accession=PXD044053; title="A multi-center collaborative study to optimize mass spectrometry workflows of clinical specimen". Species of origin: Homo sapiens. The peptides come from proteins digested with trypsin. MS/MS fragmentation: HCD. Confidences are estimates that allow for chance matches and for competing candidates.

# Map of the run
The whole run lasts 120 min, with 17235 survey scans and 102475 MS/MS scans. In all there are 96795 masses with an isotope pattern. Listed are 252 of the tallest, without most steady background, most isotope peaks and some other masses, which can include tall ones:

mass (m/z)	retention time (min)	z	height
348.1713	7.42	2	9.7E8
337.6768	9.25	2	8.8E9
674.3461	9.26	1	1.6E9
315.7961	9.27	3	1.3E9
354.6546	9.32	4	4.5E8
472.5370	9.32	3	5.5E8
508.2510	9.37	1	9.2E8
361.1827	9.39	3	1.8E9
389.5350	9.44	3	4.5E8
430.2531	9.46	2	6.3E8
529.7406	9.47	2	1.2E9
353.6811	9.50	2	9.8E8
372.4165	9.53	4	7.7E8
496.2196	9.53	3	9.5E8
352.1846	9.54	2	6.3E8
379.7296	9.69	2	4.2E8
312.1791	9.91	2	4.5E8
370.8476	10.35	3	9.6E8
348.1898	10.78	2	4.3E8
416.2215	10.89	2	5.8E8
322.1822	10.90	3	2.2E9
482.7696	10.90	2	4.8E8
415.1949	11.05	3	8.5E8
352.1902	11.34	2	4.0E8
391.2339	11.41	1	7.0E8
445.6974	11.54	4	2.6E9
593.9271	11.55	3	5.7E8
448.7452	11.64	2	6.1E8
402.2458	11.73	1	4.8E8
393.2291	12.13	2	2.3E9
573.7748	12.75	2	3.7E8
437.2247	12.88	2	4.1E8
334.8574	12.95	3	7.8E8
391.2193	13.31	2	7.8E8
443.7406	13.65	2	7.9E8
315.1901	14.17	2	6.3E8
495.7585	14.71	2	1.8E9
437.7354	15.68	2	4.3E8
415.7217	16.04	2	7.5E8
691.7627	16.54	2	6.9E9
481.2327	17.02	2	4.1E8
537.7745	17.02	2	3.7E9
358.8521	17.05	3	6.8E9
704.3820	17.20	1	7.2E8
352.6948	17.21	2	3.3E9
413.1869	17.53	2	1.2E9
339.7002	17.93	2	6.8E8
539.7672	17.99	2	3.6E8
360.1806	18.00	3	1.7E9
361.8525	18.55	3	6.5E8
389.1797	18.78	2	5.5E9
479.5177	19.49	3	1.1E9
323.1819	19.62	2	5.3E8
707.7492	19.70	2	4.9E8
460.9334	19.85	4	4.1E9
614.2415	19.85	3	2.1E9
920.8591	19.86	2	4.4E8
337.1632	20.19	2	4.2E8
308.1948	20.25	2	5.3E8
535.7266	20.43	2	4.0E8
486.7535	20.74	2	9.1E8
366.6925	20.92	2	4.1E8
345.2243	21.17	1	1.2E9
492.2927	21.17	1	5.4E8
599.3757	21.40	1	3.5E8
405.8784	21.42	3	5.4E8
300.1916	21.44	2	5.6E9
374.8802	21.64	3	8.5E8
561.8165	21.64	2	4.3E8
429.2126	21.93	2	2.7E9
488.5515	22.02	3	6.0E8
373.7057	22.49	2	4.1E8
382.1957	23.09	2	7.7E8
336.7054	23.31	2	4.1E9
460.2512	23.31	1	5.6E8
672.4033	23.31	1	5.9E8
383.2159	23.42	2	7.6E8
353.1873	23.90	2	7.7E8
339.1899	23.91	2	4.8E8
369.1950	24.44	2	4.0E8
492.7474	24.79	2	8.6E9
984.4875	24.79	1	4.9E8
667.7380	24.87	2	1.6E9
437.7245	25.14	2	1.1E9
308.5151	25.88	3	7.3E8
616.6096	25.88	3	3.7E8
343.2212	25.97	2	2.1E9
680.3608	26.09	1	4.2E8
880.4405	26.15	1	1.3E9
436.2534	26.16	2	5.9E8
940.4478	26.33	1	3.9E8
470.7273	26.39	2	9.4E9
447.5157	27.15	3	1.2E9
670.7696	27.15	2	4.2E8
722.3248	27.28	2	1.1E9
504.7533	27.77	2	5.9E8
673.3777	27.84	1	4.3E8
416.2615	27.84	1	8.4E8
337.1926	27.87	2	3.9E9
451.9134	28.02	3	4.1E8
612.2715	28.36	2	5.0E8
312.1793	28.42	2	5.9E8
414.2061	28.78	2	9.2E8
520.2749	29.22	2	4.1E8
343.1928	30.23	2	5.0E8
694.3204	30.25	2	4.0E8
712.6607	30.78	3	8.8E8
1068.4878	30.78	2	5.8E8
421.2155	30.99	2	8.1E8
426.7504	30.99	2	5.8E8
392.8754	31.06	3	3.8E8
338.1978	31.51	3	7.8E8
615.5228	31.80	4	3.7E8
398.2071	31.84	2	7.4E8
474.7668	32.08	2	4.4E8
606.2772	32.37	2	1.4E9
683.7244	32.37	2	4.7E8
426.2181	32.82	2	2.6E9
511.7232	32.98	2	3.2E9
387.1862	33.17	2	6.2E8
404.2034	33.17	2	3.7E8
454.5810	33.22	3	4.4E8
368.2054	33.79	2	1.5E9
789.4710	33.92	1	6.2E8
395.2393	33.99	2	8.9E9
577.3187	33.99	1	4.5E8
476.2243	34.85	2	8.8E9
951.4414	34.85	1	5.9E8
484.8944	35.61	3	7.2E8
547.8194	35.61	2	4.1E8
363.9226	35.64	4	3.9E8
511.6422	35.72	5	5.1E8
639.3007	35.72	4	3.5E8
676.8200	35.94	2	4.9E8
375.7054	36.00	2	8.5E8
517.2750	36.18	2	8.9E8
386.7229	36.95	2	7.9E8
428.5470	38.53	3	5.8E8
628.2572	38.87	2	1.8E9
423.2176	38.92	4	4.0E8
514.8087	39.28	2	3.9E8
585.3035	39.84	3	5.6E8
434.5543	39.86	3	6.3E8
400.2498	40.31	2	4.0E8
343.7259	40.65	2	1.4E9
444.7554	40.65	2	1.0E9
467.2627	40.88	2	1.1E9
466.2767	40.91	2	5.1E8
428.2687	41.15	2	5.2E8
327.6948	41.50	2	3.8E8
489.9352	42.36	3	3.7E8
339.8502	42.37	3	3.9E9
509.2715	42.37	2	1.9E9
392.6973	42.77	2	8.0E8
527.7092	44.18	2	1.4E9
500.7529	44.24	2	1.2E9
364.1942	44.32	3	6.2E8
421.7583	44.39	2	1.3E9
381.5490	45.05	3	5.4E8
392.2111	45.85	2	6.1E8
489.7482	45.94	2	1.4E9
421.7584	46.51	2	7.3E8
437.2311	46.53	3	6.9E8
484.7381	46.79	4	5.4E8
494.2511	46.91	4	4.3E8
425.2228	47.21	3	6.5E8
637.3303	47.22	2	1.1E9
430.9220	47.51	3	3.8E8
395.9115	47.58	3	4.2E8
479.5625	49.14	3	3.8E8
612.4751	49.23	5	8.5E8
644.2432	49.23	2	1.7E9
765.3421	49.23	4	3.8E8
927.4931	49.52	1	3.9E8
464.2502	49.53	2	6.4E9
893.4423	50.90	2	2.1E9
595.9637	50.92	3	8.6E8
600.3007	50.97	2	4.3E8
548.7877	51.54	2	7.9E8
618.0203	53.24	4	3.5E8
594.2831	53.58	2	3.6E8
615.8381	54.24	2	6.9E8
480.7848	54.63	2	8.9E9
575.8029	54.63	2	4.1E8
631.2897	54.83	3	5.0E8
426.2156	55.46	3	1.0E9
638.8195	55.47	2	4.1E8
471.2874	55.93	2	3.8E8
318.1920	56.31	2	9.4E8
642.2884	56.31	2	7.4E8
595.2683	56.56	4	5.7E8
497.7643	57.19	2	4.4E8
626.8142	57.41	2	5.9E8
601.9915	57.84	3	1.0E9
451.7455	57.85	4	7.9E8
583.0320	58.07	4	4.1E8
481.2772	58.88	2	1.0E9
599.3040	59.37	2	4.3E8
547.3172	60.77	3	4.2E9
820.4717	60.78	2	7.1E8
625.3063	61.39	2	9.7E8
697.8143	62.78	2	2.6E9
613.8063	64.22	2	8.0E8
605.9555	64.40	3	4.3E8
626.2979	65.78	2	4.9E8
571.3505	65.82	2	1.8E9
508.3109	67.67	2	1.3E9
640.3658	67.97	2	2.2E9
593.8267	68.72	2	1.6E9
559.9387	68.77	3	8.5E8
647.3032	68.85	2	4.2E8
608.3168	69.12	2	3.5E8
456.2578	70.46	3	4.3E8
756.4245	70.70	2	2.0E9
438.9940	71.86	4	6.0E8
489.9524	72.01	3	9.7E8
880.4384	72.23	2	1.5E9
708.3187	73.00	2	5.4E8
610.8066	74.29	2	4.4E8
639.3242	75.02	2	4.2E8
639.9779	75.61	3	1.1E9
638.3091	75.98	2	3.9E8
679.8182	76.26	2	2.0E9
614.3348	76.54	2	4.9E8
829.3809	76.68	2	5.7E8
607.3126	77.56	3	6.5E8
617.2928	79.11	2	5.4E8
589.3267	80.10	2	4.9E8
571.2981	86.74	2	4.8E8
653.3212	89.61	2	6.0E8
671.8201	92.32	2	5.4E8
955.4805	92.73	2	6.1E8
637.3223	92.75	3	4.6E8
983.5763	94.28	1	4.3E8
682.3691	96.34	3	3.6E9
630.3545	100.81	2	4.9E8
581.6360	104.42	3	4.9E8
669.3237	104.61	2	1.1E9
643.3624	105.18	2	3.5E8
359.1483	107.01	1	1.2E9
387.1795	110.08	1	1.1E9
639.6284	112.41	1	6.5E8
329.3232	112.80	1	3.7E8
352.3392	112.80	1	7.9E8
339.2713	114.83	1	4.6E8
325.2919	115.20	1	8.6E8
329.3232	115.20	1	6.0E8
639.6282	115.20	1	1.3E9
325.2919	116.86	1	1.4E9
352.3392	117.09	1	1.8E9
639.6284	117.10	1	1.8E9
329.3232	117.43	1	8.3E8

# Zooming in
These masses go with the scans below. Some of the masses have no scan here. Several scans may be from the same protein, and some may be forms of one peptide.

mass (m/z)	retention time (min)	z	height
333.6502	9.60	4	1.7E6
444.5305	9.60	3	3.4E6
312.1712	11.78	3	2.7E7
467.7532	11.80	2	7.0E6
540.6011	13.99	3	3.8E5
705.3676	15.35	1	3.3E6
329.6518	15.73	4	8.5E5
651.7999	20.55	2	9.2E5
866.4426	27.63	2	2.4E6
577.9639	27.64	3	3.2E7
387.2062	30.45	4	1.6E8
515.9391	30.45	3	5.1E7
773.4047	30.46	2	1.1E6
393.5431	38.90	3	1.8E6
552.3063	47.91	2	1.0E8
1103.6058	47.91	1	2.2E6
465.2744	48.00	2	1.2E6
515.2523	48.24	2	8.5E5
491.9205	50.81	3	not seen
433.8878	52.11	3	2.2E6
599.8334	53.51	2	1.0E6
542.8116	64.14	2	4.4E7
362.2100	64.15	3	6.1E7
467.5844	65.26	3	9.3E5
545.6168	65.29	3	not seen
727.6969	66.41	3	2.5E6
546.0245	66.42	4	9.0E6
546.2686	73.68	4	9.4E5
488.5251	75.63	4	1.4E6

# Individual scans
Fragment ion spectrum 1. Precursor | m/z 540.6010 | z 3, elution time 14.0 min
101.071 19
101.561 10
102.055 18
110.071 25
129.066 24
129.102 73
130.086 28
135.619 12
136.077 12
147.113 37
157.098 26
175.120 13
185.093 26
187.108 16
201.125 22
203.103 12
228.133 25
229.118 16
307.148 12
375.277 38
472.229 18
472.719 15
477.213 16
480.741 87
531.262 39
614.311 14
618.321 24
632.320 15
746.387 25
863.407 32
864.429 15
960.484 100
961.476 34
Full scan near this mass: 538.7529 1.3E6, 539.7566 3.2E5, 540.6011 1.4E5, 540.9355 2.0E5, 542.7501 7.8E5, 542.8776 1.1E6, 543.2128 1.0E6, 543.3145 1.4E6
First choice: AGVETTTPSK[Carboxymethyl]QSNNK [likely, 65%]
Matched peaks: 101.071 a2 | 102.055 immonium E | 129.066 b2 | 129.102 y1-H2O | 130.086 y1-NH3 | 147.113 y1 | 157.098 internal GV | 185.093 internal PS | 201.125 internal VE-CO | 203.103 internal TT | 228.133 b3 | 229.118 internal VE | 472.229 y8-NH3^2 | 480.741 y8^2 | 531.262 y9^2 | 632.320 y11^2 | 863.407 y7 | 960.484 y8

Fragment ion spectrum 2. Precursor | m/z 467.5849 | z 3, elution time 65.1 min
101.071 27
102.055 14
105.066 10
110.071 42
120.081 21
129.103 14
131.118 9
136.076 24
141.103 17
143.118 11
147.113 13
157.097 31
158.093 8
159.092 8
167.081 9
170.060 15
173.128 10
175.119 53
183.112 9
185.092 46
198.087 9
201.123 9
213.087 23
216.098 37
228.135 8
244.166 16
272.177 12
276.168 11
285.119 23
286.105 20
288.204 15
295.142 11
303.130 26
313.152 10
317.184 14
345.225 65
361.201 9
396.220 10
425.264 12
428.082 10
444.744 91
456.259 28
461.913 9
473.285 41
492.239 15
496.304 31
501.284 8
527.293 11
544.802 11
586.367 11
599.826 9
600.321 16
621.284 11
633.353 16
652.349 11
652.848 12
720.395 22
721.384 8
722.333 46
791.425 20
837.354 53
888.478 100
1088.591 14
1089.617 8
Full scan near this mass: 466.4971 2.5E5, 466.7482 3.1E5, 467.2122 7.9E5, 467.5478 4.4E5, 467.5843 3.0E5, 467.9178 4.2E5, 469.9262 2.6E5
First choice: PSQSLPASHAHLR [near certain, 99%]
Matched peaks: 101.071 immonium Q | 110.071 immonium H | 157.097 a2 | 158.093 y1-NH3 | 167.081 b2-H2O | 173.128 internal SL-CO | 175.119 y1 | 183.112 internal SL-H2O | 185.092 b2 | 198.087 internal SQ-H2O | 201.123 internal SL | 216.098 internal SQ | 285.119 internal SQS-H2O | 288.204 y2 | 295.142 b3-H2O | 303.130 internal SQS | 313.152 b3 | 317.184 y5^2 | 396.220 y7^2 | 425.264 y3 | 444.744 y8^2 | 461.913 precursor-NH3^3 | 496.304 y4 | 501.284 y9^2 | 544.802 y10^2 | 599.826 y11-H2O^2 | 600.321 y11-NH3^2 | 633.353 y5 | 652.349 y12^2 | 652.848 y12^2 13C | 720.395 y6 | 791.425 y7 | 888.478 y8 | 1088.591 y10

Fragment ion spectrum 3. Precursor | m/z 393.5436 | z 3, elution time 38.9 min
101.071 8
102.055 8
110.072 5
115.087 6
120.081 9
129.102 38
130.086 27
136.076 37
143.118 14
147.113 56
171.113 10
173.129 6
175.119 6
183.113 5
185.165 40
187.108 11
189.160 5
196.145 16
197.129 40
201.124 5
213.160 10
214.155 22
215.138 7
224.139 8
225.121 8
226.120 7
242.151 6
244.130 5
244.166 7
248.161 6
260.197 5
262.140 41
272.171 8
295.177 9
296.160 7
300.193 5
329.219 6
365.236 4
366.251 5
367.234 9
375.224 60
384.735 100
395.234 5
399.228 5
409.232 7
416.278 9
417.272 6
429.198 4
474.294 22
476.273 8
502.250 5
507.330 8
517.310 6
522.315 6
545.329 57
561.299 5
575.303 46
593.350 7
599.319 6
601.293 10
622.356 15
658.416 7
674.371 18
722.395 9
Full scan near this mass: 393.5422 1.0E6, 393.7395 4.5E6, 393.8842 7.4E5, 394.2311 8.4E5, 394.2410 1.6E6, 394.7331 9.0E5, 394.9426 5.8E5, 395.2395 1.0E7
First choice: LEDVEALHPR [likely, 80%]
Matched peaks: 102.055 immonium E | 110.072 immonium H | 175.119 y1 | 215.138 a2 | 225.121 b2-H2O | 272.171 y2 | 409.232 y3 | 522.315 y4 | 593.350 y5 | 722.395 y6

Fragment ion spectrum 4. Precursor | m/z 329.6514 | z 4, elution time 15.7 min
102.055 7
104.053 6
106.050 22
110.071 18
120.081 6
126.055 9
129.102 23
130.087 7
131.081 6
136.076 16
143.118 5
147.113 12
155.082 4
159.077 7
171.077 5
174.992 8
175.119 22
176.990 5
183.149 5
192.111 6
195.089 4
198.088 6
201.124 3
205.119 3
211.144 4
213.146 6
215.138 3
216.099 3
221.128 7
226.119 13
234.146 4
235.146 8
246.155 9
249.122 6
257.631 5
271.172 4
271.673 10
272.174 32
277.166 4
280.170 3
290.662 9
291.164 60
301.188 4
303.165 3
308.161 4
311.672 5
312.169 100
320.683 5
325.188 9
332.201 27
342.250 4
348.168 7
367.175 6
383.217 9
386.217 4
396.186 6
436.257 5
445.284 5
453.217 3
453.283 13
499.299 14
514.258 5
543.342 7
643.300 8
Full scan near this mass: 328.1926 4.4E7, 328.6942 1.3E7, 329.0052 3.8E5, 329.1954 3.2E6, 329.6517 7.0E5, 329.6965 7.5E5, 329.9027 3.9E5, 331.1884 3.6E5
First choice: ESGHYVEMHAR [near certain, 99%]
Matched peaks: 102.055 a1 | 104.053 immonium M | 110.071 immonium H | 136.076 immonium Y | 175.119 y1 | 192.111 y3^2 | 246.155 y2 | 257.631 y4^2 | 348.168 y8^3 | 367.175 y9^3 | 383.217 y3 | 396.186 y10^3 | 453.217 y7^2 | 514.258 y4 | 643.300 y5

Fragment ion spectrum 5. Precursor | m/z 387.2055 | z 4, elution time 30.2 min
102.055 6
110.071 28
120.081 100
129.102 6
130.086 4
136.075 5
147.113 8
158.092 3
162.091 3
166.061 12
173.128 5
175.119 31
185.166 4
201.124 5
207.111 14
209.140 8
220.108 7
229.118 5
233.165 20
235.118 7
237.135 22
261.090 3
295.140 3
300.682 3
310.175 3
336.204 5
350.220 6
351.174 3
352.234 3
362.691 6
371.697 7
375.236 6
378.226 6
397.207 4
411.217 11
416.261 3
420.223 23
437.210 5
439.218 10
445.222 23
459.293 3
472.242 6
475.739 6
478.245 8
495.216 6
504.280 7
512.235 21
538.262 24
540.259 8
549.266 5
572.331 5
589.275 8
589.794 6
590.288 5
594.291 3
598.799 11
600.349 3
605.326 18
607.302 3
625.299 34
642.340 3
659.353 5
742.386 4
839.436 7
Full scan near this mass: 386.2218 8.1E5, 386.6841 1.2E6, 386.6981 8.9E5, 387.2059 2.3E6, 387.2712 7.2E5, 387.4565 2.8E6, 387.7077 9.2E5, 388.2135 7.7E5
First choice: LVHVEEPHTETVR [near certain, 99%]
Matched peaks: 102.055 immonium E | 110.071 immonium H | 158.092 y1-NH3 | 175.119 y1 | 185.166 a2 | 336.204 internal VHV | 350.220 b3 | 362.691 y6-H2O^2 | 371.697 y6^2 | 375.236 y3 | 411.217 y7-H2O^2 | 420.223 y7^2 | 445.222 y11^3 | 475.739 y8-H2O^2 | 478.245 y12^3 | 504.280 y4 | 540.259 y9-H2O^2 | 549.266 y9^2 | 589.794 y10-H2O^2 | 590.288 y10-NH3^2 | 598.799 y10^2 | 605.326 y5 | 742.386 y6 | 839.436 y7

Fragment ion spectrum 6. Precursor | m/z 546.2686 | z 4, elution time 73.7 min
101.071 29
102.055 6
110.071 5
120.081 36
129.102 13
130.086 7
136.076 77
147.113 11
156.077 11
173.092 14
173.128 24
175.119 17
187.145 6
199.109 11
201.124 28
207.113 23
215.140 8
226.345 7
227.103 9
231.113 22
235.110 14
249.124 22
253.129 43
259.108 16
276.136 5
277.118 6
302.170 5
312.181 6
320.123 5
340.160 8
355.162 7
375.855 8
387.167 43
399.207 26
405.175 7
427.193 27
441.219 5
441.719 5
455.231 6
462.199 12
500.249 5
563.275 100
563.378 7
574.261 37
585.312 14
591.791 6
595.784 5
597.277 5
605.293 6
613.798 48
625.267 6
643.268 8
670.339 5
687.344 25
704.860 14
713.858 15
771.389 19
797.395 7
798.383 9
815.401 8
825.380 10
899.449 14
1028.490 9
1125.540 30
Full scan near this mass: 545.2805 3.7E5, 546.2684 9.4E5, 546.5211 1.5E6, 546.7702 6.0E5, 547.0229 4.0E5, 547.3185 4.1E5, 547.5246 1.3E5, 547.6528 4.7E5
First choice: YAASSYLSLTPEQWK[Carboxymethyl]SHR [likely, 75%]
Matched peaks: 101.071 immonium Q | 102.055 immonium E | 110.071 immonium H | 136.076 immonium Y | 173.128 internal LS-CO | 175.119 y1 | 187.145 internal LT-CO | 199.109 internal TP | 201.124 internal LS | 207.113 a2 | 215.140 internal LT | 227.103 internal PE | 235.110 b2 | 302.170 internal SLT | 312.181 y2 | 355.162 internal PEQ | 375.855 y8^3 | 399.207 y3 | 441.219 y6-H2O^2 | 441.719 y6-NH3^2 | 462.199 b5-H2O | 563.275 y8^2 | 585.312 y4 | 597.277 internal WK[Carboxymethyl]SH | 605.293 y9-NH3^2 | 613.798 y9^2 | 625.267 b6-H2O | 643.268 b6 | 670.339 y10^2 | 704.860 y11-H2O^2 | 713.858 y11^2 | 771.389 y5 | 825.380 b8-H2O | 899.449 y6 | 1028.490 y7 | 1125.540 y8

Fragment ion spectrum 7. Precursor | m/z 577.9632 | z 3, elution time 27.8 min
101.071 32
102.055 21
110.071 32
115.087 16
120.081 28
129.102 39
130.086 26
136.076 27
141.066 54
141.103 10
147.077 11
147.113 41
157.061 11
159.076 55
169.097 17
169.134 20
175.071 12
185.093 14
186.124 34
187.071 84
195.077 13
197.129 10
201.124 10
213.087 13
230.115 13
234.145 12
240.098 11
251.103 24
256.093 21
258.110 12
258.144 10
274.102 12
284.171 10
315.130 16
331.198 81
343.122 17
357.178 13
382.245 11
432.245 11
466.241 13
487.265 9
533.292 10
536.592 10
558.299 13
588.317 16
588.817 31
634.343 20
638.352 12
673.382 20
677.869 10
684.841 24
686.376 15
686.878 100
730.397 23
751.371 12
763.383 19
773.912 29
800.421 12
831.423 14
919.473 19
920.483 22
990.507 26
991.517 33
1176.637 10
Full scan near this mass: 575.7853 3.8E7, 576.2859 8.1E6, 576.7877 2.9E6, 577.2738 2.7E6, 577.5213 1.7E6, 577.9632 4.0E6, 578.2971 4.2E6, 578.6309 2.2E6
First choice: ADSSPVK[Carbamidomethyl]AGVETTTPSK [very likely, 90%]
Matched peaks: 102.055 immonium E | 129.102 y1-H2O | 130.086 y1-NH3 | 147.113 y1 | 159.076 a2 | 187.071 b2 | 234.145 y2 | 256.093 b3-H2O | 258.144 y5-H2O^2 | 274.102 b3 | 331.198 y3 | 343.122 b4-H2O | 357.178 internal AGVE | 382.245 internal PVK[Carbamidomethyl] | 432.245 y4 | 533.292 y5 | 588.317 y11^2 | 634.343 y6 | 677.869 y13-NH3^2 | 686.376 y13^2 | 763.383 y7 | 919.473 y9 | 990.507 y10

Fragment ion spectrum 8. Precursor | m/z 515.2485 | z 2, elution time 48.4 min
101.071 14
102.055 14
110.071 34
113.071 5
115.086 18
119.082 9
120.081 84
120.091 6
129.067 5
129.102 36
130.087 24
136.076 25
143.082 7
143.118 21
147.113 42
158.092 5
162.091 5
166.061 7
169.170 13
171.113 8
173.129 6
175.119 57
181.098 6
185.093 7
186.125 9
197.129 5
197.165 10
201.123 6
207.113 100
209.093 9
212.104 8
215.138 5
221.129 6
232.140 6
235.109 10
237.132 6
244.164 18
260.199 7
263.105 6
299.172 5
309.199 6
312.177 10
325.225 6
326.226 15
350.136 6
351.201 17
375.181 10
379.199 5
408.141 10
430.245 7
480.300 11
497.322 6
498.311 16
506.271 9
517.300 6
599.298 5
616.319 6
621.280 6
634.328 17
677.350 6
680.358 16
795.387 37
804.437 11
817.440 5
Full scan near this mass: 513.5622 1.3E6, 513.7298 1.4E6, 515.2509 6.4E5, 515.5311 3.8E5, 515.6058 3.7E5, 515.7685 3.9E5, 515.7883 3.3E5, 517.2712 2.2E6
First choice: SFDYEQLK [near certain, 98%]
Matched peaks: 101.071 immonium Q | 102.055 immonium E | 120.081 immonium F | 129.102 y1-H2O | 130.087 y1-NH3 | 136.076 immonium Y | 147.113 y1 | 207.113 a2 | 235.109 b2 | 260.199 y2 | 350.136 b3 | 408.141 internal DYE | 517.300 y4 | 680.358 y5 | 795.387 y6

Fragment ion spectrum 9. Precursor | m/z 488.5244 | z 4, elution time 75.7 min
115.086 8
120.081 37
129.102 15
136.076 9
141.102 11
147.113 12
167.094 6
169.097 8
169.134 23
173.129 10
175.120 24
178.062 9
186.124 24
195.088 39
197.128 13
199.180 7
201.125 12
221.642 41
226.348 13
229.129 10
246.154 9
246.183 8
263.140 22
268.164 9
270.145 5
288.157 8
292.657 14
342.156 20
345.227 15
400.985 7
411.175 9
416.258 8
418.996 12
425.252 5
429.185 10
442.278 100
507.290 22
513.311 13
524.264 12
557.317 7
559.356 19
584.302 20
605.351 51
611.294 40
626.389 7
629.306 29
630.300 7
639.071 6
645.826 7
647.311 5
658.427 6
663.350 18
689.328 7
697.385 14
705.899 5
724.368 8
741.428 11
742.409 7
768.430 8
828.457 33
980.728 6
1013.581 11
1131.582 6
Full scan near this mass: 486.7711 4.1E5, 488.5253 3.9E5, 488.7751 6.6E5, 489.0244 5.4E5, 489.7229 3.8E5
First choice: GHFSISIPVK[Carbamidomethyl]SDIAPVAR [very likely, 90%]
Matched peaks: 120.081 immonium F | 141.102 internal AP-CO | 167.094 a2 | 169.097 internal AP | 169.134 internal PV-CO | 173.129 internal SI-CO | 175.120 y1 | 195.088 b2 | 197.128 internal PV | 201.125 internal SI | 221.642 y4^2 | 229.129 y2-NH3 | 246.154 y2 | 268.164 internal APV | 270.145 internal SIS-H2O | 288.157 internal SIS | 342.156 b3 | 345.227 y3 | 411.175 b4-H2O | 425.252 y4-NH3 | 429.185 b4 | 442.278 y4 | 507.290 y9^2 | 513.311 y5 | 524.264 b5-H2O | 584.302 internal PVK[Carbamidomethyl]SD | 605.351 y11^2 | 611.294 b6-H2O | 626.389 y6 | 629.306 b6 | 663.350 b12^2 | 697.385 internal PVK[Carbamidomethyl]SDI | 724.368 b7-H2O | 741.428 y7 | 828.457 y8 | 1013.581 y9

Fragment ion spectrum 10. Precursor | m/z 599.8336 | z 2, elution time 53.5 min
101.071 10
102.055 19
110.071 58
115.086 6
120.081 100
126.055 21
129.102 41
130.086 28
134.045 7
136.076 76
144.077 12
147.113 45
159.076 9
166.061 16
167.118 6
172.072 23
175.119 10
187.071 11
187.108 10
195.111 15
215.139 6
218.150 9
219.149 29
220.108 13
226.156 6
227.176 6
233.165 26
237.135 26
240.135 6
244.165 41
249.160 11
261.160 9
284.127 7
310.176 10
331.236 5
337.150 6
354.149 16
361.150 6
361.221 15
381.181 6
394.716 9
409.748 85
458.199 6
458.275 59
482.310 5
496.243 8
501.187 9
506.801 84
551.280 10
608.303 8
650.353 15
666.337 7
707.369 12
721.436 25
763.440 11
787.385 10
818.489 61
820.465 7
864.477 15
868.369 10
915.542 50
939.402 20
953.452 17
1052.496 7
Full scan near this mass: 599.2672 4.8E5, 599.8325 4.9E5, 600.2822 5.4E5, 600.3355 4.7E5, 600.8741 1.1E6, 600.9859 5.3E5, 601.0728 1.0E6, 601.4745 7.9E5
First choice: DAPPPPAAPLPR [near certain, 99%]
Matched peaks: 159.076 a2 | 175.119 y1 | 187.071 b2 | 240.135 internal PAA | 284.127 b3 | 361.221 y7^2 | 381.181 b4 | 409.748 y8^2 | 458.275 y9^2 | 482.310 y4 | 506.801 y10^2 | 721.436 y7 | 818.489 y8 | 915.542 y9

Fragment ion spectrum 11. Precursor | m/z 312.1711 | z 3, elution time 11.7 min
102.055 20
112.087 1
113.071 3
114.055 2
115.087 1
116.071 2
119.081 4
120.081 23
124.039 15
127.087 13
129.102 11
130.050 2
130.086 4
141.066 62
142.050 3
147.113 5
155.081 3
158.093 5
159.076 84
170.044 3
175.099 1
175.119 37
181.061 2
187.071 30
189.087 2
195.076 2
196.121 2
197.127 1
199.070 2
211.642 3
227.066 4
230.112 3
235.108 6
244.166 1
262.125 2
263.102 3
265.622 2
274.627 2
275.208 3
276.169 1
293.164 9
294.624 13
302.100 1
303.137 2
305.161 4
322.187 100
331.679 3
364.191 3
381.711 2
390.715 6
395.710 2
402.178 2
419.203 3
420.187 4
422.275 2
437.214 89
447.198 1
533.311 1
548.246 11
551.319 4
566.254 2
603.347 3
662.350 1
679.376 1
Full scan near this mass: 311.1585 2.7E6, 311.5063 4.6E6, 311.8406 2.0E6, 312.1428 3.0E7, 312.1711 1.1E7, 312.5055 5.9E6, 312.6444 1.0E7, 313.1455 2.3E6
First choice: GPTQEFKK [very likely, 90%]
Matched peaks: 102.055 immonium E | 120.081 immonium F | 127.087 a2 | 129.102 y1-H2O | 130.086 y1-NH3 | 147.113 y1 | 155.081 b2 | 211.642 y3^2 | 275.208 y2 | 293.164 y7^3 | 331.679 y5-NH3^2 | 381.711 y6-H2O^2 | 390.715 y6^2 | 422.275 y3 | 533.311 y4-H2O | 551.319 y4 | 662.350 y5-NH3 | 679.376 y5

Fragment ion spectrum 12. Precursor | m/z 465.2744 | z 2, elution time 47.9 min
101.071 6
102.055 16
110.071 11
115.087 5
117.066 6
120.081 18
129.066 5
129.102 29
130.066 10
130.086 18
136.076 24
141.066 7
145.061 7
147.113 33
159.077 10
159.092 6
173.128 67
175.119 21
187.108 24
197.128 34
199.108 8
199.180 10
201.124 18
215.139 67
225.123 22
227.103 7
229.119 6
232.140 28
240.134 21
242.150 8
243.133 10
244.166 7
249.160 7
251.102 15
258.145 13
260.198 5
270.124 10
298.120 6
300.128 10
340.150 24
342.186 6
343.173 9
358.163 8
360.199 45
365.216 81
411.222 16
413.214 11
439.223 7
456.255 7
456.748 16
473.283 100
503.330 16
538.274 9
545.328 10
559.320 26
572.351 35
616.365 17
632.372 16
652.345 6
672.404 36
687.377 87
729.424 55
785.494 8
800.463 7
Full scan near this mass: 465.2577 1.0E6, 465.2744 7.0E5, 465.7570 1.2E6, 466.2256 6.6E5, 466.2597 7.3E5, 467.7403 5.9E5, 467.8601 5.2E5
First choice: GSLLNNAIK [likely, 80%]
Matched peaks: 117.066 a2 | 129.102 y1-H2O | 130.086 y1-NH3 | 145.061 b2 | 147.113 y1 | 240.134 b3-H2O | 258.145 b3 | 260.198 y2 | 559.320 y5 | 652.345 b7-H2O | 672.404 y6 | 785.494 y7

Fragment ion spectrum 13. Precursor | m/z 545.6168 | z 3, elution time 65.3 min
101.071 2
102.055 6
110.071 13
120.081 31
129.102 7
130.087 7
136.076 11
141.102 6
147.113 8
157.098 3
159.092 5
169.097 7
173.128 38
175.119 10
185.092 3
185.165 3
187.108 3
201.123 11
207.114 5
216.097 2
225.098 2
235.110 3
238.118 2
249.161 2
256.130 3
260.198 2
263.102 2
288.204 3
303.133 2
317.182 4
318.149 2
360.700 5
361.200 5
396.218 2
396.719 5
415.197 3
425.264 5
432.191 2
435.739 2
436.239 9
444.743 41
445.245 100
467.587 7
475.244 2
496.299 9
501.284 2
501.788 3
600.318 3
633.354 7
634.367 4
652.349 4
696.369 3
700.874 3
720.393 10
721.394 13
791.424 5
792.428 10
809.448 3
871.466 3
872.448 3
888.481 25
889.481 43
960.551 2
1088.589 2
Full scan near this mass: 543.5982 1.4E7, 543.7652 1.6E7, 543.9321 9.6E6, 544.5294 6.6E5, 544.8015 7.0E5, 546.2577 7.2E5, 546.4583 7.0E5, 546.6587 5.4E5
Against scan 2, this peptide measures about 234.10 Da heavier. The peaks in common include scan 2's y6, y7, y7^2, y8, y8^2, y9^2, y10 and y12^2.
First choice: FSPSQSLPASHAHLR [near certain, 99%]
Matched peaks: 101.071 immonium Q | 110.071 immonium H | 120.081 immonium F | 175.119 y1 | 207.114 a2 | 235.110 b2 | 238.118 internal PAS-H2O | 256.130 internal PAS | 288.204 y2 | 317.182 y5^2 | 360.700 y6^2 | 396.218 y7^2 | 425.264 y3 | 435.739 y8-H2O^2 | 444.743 y8^2 | 467.587 y13^3 | 496.299 y4 | 501.284 y9^2 | 600.318 y11-NH3^2 | 633.354 y5 | 652.349 y12^2 | 700.874 y13^2 | 720.393 y6 | 791.424 y7 | 871.466 y8-NH3 | 888.481 y8 | 1088.589 y10

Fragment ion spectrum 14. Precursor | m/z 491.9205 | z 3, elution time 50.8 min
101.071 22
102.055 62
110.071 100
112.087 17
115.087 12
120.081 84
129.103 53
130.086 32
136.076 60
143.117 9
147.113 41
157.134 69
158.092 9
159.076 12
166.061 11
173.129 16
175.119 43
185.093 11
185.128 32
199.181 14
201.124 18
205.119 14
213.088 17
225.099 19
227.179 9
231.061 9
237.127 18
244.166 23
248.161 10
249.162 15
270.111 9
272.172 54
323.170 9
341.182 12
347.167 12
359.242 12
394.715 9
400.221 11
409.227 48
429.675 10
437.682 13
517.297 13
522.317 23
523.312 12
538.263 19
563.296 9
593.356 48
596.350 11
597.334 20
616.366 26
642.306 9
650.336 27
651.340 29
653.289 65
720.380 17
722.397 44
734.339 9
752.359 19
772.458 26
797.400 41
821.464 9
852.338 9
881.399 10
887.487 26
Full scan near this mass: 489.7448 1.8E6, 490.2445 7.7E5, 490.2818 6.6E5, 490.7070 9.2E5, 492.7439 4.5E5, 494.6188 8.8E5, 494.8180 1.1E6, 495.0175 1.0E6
First choice: HSALEDVEALHPR [near certain, 99%]
Matched peaks: 102.055 immonium E | 110.071 immonium H | 112.087 immonium R-NH3 | 158.092 y1-NH3 | 175.119 y1 | 205.119 y3^2 | 225.099 b2 | 272.172 y2 | 522.317 y4 | 538.263 b5 | 593.356 y5 | 653.289 b6 | 722.397 y6 | 752.359 b7 | 821.464 y7 | 881.399 b8

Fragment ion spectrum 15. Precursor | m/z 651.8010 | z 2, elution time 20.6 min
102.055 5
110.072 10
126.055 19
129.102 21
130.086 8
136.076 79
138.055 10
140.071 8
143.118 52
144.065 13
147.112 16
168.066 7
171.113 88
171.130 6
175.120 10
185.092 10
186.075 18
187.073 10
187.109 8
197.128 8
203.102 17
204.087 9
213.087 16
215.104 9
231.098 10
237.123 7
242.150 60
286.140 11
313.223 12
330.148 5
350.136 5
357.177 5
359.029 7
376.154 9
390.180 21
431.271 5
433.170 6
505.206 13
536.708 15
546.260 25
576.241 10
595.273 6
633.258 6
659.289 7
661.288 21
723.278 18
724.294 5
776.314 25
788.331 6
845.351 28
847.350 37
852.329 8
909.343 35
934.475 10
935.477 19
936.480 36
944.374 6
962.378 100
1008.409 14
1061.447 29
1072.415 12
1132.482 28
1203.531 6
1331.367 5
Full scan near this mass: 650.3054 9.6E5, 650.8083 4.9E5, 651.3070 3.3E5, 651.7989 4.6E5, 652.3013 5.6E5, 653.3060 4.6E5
First choice: VAAVDADDGENAR [near certain, 99%]
Matched peaks: 102.055 immonium E | 143.118 a2 | 171.113 b2 | 175.120 y1 | 187.073 internal DA | 187.109 internal VD-CO | 215.104 internal VD | 242.150 b3 | 286.140 internal AVD | 357.177 internal AAVD | 546.260 y5 | 661.288 y6 | 776.314 y7 | 847.350 y8 | 944.374 y9-H2O | 962.378 y9 | 1061.447 y10 | 1132.482 y11 | 1203.531 y12

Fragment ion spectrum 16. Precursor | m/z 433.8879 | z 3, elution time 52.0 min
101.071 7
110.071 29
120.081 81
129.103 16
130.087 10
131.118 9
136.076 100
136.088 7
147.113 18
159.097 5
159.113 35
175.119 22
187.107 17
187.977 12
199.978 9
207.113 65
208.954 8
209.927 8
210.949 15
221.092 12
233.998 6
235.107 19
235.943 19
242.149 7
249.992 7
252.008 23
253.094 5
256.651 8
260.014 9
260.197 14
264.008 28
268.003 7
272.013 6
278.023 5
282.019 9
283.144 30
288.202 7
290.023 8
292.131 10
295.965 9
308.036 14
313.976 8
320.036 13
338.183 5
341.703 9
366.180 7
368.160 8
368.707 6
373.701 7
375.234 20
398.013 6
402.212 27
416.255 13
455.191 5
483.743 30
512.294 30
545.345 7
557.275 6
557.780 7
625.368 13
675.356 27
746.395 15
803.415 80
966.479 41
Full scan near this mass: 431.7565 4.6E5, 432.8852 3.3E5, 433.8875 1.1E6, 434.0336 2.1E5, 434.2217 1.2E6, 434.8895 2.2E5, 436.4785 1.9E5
First choice: VSFYGAYHSLR [near certain, 99%]
Matched peaks: 110.071 immonium H | 120.081 immonium F | 136.076 immonium Y | 159.113 a2 | 175.119 y1 | 187.107 b2 | 207.113 internal SF-CO | 221.092 internal YG | 235.107 internal SF | 256.651 y4^2 | 288.202 y2 | 292.131 internal YGA | 338.183 y5^2 | 368.160 internal FYG | 373.701 y6^2 | 375.234 y3 | 402.212 y7^2 | 455.191 internal SFYG | 483.743 y8^2 | 512.294 y4 | 557.275 y9^2 | 557.780 y9^2 13C | 675.356 y5 | 746.395 y6 | 803.415 y7 | 966.479 y8

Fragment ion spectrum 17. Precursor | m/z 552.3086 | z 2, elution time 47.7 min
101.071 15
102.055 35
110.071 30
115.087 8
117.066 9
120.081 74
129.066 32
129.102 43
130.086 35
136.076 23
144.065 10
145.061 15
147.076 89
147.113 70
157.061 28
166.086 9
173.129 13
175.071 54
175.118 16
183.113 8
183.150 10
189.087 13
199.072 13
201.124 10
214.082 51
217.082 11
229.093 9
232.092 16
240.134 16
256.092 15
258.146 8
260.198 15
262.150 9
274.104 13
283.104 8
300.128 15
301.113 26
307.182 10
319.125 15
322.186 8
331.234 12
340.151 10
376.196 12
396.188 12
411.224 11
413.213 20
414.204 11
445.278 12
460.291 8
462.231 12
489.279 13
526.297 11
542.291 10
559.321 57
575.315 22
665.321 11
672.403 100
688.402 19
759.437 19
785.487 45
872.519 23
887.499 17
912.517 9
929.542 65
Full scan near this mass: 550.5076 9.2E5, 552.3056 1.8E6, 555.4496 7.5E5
First choice: SSGSLLNNAIK [near certain, 99%]
Matched peaks: 117.066 internal SG-CO | 129.102 y1-H2O | 130.086 y1-NH3 | 145.061 internal SG | 147.076 a2 | 147.113 y1 | 157.061 b2-H2O | 173.129 internal SL-CO | 175.071 b2 | 183.113 internal SL-H2O | 201.124 internal SL | 214.082 b3-H2O | 229.093 internal NN | 232.092 b3 | 240.134 internal GSL-H2O | 258.146 internal GSL | 260.198 y2 | 300.128 internal NNA | 301.113 b4-H2O | 319.125 b4 | 331.234 y3 | 413.213 internal LNNA | 445.278 y4 | 542.291 y5-NH3 | 559.321 y5 | 672.403 y6 | 785.487 y7 | 872.519 y8 | 912.517 y9-NH3 | 929.542 y9

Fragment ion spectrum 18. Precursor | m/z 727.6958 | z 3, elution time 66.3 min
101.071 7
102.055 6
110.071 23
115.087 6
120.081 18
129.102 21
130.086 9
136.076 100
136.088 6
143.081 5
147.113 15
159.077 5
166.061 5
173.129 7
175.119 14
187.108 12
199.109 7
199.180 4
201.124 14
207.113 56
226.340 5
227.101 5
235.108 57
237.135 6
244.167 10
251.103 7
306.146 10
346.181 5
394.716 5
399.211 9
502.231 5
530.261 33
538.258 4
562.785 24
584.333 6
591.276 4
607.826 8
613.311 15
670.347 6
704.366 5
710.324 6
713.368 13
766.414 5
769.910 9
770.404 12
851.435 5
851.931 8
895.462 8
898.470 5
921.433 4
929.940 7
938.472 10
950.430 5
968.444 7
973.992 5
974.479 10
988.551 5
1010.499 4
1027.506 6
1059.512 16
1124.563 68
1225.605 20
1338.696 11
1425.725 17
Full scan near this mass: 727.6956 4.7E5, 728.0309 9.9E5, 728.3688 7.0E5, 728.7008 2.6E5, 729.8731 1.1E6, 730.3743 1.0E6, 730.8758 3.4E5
First choice: YAASSYLSLTPEQWK[Carbamidomethyl]SHR [very likely, 90%]
Matched peaks: 101.071 immonium Q | 102.055 immonium E | 110.071 immonium H | 115.087 internal AA-CO | 136.076 immonium Y | 143.081 internal AA | 159.077 internal AS | 173.129 internal LS-CO | 175.119 y1 | 199.109 internal TP | 201.124 internal LS | 207.113 a2 | 235.108 b2 | 251.103 internal SY | 306.146 b3 | 399.211 y3 | 562.785 y8^2 | 584.333 y4 | 613.311 y9^2 | 704.366 y11-H2O^2 | 713.368 y11^2 | 769.910 y12^2 | 770.404 y5 | 851.435 y13^2 | 851.931 y13^2 13C | 898.470 y6 | 938.472 y15^2 | 973.992 y16^2 | 1027.506 y7 | 1124.563 y8 | 1225.605 y9 | 1338.696 y10 | 1425.725 y11

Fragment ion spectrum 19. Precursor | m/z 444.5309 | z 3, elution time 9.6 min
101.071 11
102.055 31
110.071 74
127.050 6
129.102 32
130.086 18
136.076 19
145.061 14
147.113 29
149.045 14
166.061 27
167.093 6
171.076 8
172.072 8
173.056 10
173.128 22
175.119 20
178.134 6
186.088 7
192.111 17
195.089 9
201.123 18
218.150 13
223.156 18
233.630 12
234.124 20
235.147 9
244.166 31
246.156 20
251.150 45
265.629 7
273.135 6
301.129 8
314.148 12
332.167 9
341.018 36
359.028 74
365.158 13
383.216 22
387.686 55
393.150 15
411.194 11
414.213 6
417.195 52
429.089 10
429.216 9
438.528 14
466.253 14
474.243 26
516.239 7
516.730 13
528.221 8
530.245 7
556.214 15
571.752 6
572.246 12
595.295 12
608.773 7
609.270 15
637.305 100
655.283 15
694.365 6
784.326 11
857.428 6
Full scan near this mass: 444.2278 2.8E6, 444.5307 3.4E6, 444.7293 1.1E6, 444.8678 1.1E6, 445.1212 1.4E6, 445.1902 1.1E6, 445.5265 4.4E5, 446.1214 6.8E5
Against scan 4, this peptide measures about 15.99 Da heavier. The peaks in common include scan 4's y1, y2, y3 and y3^2. Shifted by that mass, divided by the ion's charge: scan 4's y4 to 530.245, y4^2 to 265.629.
First choice: ESGHYVEM[Oxidation]HAR [very likely, 90%]
Matched peaks: 102.055 a1 | 110.071 immonium H | 136.076 immonium Y | 175.119 y1 | 192.111 y3^2 | 233.630 y4-CH4SO^2 | 246.156 y2 | 265.629 y4^2 | 383.216 y3 | 393.150 b4-H2O | 438.528 precursor-H2O^3 | 466.253 y4-CH4SO | 530.245 y4 | 556.214 b5-H2O | 595.295 y5-CH4SO | 655.283 b6-H2O | 694.365 y6-CH4SO | 784.326 b7-H2O | 857.428 y7-CH4SO

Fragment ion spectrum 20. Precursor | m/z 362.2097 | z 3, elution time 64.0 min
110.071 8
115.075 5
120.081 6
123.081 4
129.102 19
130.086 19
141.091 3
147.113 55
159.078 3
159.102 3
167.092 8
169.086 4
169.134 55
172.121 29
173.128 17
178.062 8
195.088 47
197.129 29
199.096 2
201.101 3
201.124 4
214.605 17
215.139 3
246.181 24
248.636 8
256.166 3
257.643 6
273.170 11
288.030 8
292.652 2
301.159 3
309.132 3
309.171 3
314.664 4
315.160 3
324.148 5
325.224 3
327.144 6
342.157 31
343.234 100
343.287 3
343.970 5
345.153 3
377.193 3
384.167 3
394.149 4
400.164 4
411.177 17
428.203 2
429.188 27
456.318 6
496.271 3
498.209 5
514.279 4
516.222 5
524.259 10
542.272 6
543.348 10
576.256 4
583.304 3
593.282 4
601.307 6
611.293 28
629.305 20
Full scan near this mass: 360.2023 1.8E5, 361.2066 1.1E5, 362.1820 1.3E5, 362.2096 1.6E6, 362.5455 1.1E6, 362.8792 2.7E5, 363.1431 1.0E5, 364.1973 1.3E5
Compared with scan 9, this peptide measures about 866.46 Da lighter. The peaks in common include scan 9's b2, b3, b4 and b6. Shifted by that mass, divided by the ion's charge: scan 9's y11^2 to 172.121 (y3^2 here).
First choice: GHFSISIPVK [near certain, 99%]
Matched peaks: 110.071 immonium H | 120.081 immonium F | 129.102 y1-H2O | 130.086 y1-NH3 | 147.113 y1 | 167.092 a2 | 169.134 internal PV-CO | 172.121 y3^2 | 173.128 internal SI-CO | 195.088 b2 | 197.129 internal PV | 201.124 internal SI | 246.181 y2 | 324.148 b3-H2O | 325.224 y3-H2O | 342.157 b3 | 343.234 y3 | 411.177 b4-H2O | 429.188 b4 | 456.318 y4 | 514.279 a5 | 524.259 b5-H2O | 542.272 b5 | 543.348 y5 | 601.307 a6 | 611.293 b6-H2O | 629.305 b6

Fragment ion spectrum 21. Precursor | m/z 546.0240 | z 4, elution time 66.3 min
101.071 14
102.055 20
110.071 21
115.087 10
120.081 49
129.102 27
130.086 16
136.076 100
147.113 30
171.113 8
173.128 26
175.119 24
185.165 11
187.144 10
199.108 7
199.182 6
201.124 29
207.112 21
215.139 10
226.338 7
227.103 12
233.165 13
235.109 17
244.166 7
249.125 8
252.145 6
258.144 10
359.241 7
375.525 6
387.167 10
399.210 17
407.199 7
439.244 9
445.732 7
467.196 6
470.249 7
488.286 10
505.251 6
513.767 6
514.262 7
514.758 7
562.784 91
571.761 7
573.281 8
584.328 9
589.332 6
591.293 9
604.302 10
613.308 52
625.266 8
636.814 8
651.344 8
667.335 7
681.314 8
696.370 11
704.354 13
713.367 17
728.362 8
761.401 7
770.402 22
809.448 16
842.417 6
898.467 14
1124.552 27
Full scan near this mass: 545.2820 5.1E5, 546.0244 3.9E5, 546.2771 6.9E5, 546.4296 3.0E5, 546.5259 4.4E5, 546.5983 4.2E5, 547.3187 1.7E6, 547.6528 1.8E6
Same neutral mass as scan 18, at another charge and at about the same time. Recurring here: scan 18's y3, y4, y5, y6, y8, y8^2, y9^2 and y11^2.
First choice: YAASSYLSLTPEQWK[Carbamidomethyl]SHR [likely, 75%]
Matched peaks: 101.071 immonium Q | 102.055 immonium E | 110.071 immonium H | 136.076 immonium Y | 171.113 internal TP-CO | 173.128 internal LS-CO | 175.119 y1 | 187.144 internal LT-CO | 199.108 internal TP | 201.124 internal LS | 207.112 a2 | 215.139 internal LT | 227.103 internal PE | 235.109 b2 | 375.525 y8^3 | 399.210 y3 | 505.251 y7-H2O^2 | 514.262 y7^2 | 562.784 y8^2 | 584.328 y4 | 604.302 y9-H2O^2 | 613.308 y9^2 | 625.266 b6-H2O | 704.354 y11-H2O^2 | 713.367 y11^2 | 761.401 y12-NH3^2 | 770.402 y5 | 898.467 y6 | 1124.552 y8

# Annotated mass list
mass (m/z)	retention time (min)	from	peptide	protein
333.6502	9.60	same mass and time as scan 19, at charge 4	ESGHYVEM[Oxidation]HAR	RGMB
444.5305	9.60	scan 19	ESGHYVEM[Oxidation]HAR	RGMB
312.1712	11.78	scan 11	GPTQEFKK	A2M
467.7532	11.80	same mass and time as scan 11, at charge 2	GPTQEFKK	A2M
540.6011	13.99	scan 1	AGVETTTPSK[Carboxymethyl]QSNNK (uncertain)	IGLC2 (or a close relative), if the peptide is right
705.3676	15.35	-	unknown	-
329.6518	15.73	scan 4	ESGHYVEMHAR	RGMB
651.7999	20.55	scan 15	VAAVDADDGENAR	PCDH10
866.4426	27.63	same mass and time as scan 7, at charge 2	ADSSPVK[Carbamidomethyl]AGVETTTPSK	IGLC2 (or a close relative)
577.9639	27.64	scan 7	ADSSPVK[Carbamidomethyl]AGVETTTPSK	IGLC2 (or a close relative)
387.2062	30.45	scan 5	LVHVEEPHTETVR	A2M
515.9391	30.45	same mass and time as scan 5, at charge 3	LVHVEEPHTETVR	A2M
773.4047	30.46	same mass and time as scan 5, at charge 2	LVHVEEPHTETVR	A2M
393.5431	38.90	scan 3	LEDVEALHPR (uncertain)	RGMB, if the peptide is right
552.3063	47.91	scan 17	SSGSLLNNAIK	A2M (or a close relative)
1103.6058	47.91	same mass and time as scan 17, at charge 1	SSGSLLNNAIK	A2M (or a close relative)
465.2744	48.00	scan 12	GSLLNNAIK (uncertain)	A2M (or a close relative), if the peptide is right
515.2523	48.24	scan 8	SFDYEQLK	PCDH10
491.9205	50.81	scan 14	HSALEDVEALHPR	RGMB
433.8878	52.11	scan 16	VSFYGAYHSLR	ECM2
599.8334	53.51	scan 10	DAPPPPAAPLPR	SORT1
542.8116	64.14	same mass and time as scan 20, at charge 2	GHFSISIPVK	A2M
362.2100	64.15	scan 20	GHFSISIPVK	A2M
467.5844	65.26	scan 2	PSQSLPASHAHLR	A2M
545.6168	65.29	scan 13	FSPSQSLPASHAHLR	A2M
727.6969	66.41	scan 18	YAASSYLSLTPEQWK[Carbamidomethyl]SHR	IGLC2 (or a close relative)
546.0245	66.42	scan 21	YAASSYLSLTPEQWK[Carbamidomethyl]SHR (uncertain)	IGLC2 (or a close relative), if the peptide is right
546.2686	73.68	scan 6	YAASSYLSLTPEQWK[Carboxymethyl]SHR (uncertain)	IGLC2 (or a close relative), if the peptide is right
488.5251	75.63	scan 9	GHFSISIPVK[Carbamidomethyl]SDIAPVAR	A2M

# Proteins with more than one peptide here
- Scans 2, 5, 9, 11, 13, 17 and 20: 7 peptides of Alpha-2-macroglobulin (A2M, P01023). These scans cover residues 109-116, 522-539, 572-586, 720-732 and 1082-1092 of its 1474 residues. 1 of the peptides could also come from a close relative. Scan 12 may belong here too.
- Scans 4, 14 and 19: 2 peptides of Repulsive guidance molecule B (RGMB, Q6NW40). These scans cover residues 264-274 and 389-401 of its 437 residues. Scan 3 may belong here too.
- Scans 7 and 18: 2 peptides of Immunoglobulin lambda constant 2 (IGLC2, P0DOY2). These scans cover residues 44-60 and 66-83 of its 106 residues. Each could also come from a close relative. Scans 1, 6 and 21 may belong here too.
- Scans 8 and 15: 2 peptides of Protocadherin-10 (PCDH10, Q9P2E7). These scans cover residues 530-537 and 603-615 of its 1040 residues.